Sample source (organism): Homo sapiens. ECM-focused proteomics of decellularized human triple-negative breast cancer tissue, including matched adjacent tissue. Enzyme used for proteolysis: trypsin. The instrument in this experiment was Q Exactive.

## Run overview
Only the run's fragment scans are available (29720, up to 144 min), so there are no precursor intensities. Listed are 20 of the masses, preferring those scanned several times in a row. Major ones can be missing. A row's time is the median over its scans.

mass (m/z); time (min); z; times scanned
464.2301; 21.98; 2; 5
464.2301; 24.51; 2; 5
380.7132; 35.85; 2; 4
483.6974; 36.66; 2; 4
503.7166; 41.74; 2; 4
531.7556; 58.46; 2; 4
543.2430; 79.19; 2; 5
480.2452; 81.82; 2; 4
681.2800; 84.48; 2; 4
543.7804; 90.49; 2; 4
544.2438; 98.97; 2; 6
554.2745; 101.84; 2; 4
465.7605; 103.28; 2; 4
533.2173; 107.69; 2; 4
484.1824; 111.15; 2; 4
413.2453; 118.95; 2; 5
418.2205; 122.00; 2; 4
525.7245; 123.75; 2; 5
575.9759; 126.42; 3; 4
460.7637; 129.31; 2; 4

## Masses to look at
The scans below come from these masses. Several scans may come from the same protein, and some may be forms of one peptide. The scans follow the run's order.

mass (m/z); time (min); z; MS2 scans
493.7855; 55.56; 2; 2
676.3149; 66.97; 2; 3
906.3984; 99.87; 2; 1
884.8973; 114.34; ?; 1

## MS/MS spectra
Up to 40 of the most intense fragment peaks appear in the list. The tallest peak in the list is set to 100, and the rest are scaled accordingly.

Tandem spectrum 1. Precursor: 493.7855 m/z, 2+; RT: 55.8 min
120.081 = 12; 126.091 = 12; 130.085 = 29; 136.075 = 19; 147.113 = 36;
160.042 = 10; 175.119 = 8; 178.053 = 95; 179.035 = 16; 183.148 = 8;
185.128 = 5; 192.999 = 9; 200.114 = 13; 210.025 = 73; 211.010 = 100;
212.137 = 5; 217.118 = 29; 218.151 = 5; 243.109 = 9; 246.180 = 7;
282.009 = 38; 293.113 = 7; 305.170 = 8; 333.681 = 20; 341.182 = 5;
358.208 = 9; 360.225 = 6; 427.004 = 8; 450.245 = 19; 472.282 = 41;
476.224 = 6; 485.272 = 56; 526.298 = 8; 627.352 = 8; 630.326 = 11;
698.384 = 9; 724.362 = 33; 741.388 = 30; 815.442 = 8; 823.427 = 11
Ions assigned: y1 = 147.113, y2 = 218.151, y4 = 360.225, b4 = 485.272, b6 = 627.352, b7 = 698.384, y1-NH3 = 130.085, b6-H2O 2+ = 305.170, b7-NH3 2+ = 341.182, b9-NH3 = 823.427
Interpretation: QKDLAAAAAK
Confidence: 95%
Other candidates: none in contention
Protein: Outer dynein arm-docking complex subunit 1 (ODAD1, Q96M63)

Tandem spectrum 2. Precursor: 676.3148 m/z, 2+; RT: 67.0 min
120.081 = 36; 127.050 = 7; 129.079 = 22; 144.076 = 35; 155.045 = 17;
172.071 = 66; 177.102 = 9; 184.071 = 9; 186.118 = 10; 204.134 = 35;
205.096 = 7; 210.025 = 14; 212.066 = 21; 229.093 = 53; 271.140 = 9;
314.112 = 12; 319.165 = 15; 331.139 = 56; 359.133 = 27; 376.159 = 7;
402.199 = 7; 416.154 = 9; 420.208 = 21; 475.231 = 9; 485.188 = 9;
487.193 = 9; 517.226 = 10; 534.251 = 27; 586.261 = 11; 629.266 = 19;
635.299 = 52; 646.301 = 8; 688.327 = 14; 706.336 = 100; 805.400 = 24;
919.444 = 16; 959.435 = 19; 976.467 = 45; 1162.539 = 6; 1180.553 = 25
Ions assigned: y2 = 204.134, y4 = 420.208, y5 = 534.251, y6 = 635.299, y7 = 706.336, y8 = 805.400, y9 = 919.444, y10 = 976.467, y12 = 1180.553, b1 = 172.071, b2 = 229.093, b3 = 376.159, b6 = 646.301, y4-H2O = 402.199, y5-NH3 = 517.226, y7-H2O = 688.327, y10-NH3 = 959.435, y12-H2O = 1162.539, b2-NH3 = 212.066, b3-NH3 = 359.133, b4-NH3 = 416.154, b6-NH3 = 629.266, a1 = 144.076, int. GF-CO = 177.102, int. GF = 205.096, int. GNV = 271.140, immonium F = 120.081
Interpretation: [+43.0058]-QGFGNVATNTDGK
Confidence: 60%
Other candidates: none in contention
Protein: Fibrinogen beta chain (FGB, P02675), if the peptide is right

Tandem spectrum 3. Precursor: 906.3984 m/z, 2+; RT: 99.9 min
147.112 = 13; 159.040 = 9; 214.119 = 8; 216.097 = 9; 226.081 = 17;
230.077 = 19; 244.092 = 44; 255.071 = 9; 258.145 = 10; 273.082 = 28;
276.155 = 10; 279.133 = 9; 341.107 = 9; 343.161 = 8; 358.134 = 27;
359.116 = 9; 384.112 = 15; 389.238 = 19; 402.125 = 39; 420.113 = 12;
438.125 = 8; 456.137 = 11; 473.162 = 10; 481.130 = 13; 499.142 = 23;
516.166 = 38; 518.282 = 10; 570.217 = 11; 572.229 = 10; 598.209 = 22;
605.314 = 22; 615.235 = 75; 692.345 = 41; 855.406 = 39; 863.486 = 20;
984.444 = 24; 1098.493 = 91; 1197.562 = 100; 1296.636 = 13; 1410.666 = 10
Ions assigned: y1 = 147.112, y2 = 276.155, y3 = 389.238, y4 = 518.282, y5 = 605.314, y6 = 692.345, y7 = 855.406, y8 = 984.444, y9 = 1098.493, y10 = 1197.562, y11 = 1296.636, y12 = 1410.666, b1 = 159.040, b2 = 273.082, b3 = 402.125, b4 = 516.166, b5 = 615.235, y2-H2O = 258.145, b2-H2O = 255.071, b3-H2O = 384.112, b4-NH3 = 499.142, b5-NH3 = 598.209, int. NV = 214.119, int. NE-CO = 216.097, int. NE-H2O = 226.081, int. NE = 244.092, int. ENV = 343.161, int. NEN = 358.134
Interpretation: [+43.0058]-DNENVVNEYSSELEK
Confidence: 80%
Other candidates: none in contention
Protein: Fibrinogen beta chain (FGB, P02675), if the peptide is right

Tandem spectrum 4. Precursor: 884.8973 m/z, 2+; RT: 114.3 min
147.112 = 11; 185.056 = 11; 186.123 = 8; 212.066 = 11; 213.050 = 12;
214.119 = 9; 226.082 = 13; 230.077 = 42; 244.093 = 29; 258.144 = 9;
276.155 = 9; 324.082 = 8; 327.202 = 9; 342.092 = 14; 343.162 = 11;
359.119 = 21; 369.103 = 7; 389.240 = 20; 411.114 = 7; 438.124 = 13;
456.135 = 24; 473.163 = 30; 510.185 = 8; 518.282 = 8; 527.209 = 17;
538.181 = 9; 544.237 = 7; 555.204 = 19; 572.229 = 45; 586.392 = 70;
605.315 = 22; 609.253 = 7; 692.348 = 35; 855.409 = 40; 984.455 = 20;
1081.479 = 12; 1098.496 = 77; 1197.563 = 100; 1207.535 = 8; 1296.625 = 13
Ions assigned: y1 = 147.112, y2 = 276.155, y3 = 389.240, y4 = 518.282, y5 = 605.315, y6 = 692.348, y7 = 855.409, y8 = 984.455, y9 = 1098.496, y10 = 1197.563, y11 = 1296.625, b2 = 230.077, b3 = 359.119, b4 = 473.163, b5 = 572.229, y2-H2O = 258.144, y9-NH3 = 1081.479, b2-H2O = 212.066, b2-NH3 = 213.050, b3-NH3 = 342.092, b4-NH3 = 456.135, b5-NH3 = 555.204, a5 = 544.237, int. NV-CO = 186.123, int. NV = 214.119, int. NE-H2O = 226.082, int. NE = 244.093, int. ENV = 343.162
Interpretation: DNENVVNEYSSELEK
Confidence: 99%
Other candidates: none in contention
Protein: Fibrinogen beta chain (FGB, P02675)

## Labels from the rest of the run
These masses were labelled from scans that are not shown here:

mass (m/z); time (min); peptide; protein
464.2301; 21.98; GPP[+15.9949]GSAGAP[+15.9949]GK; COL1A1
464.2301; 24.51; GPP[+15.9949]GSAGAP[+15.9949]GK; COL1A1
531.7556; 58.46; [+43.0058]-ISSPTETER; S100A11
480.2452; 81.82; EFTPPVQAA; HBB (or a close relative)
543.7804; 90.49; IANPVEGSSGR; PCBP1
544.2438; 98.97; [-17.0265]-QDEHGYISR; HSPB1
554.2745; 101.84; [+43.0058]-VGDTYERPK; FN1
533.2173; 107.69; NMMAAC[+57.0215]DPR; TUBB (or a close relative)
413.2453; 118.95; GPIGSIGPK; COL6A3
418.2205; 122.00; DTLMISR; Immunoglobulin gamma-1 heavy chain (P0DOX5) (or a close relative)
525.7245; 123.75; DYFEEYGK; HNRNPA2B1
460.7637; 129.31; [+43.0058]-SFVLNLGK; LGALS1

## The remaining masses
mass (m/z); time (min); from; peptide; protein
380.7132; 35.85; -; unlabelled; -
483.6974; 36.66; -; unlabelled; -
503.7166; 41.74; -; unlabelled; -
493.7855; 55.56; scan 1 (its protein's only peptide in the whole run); QKDLAAAAAK; ODAD1 (rests on one peptide)
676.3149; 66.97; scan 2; [+43.0058]-QGFGNVATNTDGK (uncertain); FGB, if the peptide is right
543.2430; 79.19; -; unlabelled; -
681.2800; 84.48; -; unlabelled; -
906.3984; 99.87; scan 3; [+43.0058]-DNENVVNEYSSELEK (uncertain); FGB, if the peptide is right
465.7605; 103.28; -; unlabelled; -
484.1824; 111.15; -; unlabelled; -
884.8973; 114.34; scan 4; DNENVVNEYSSELEK; FGB
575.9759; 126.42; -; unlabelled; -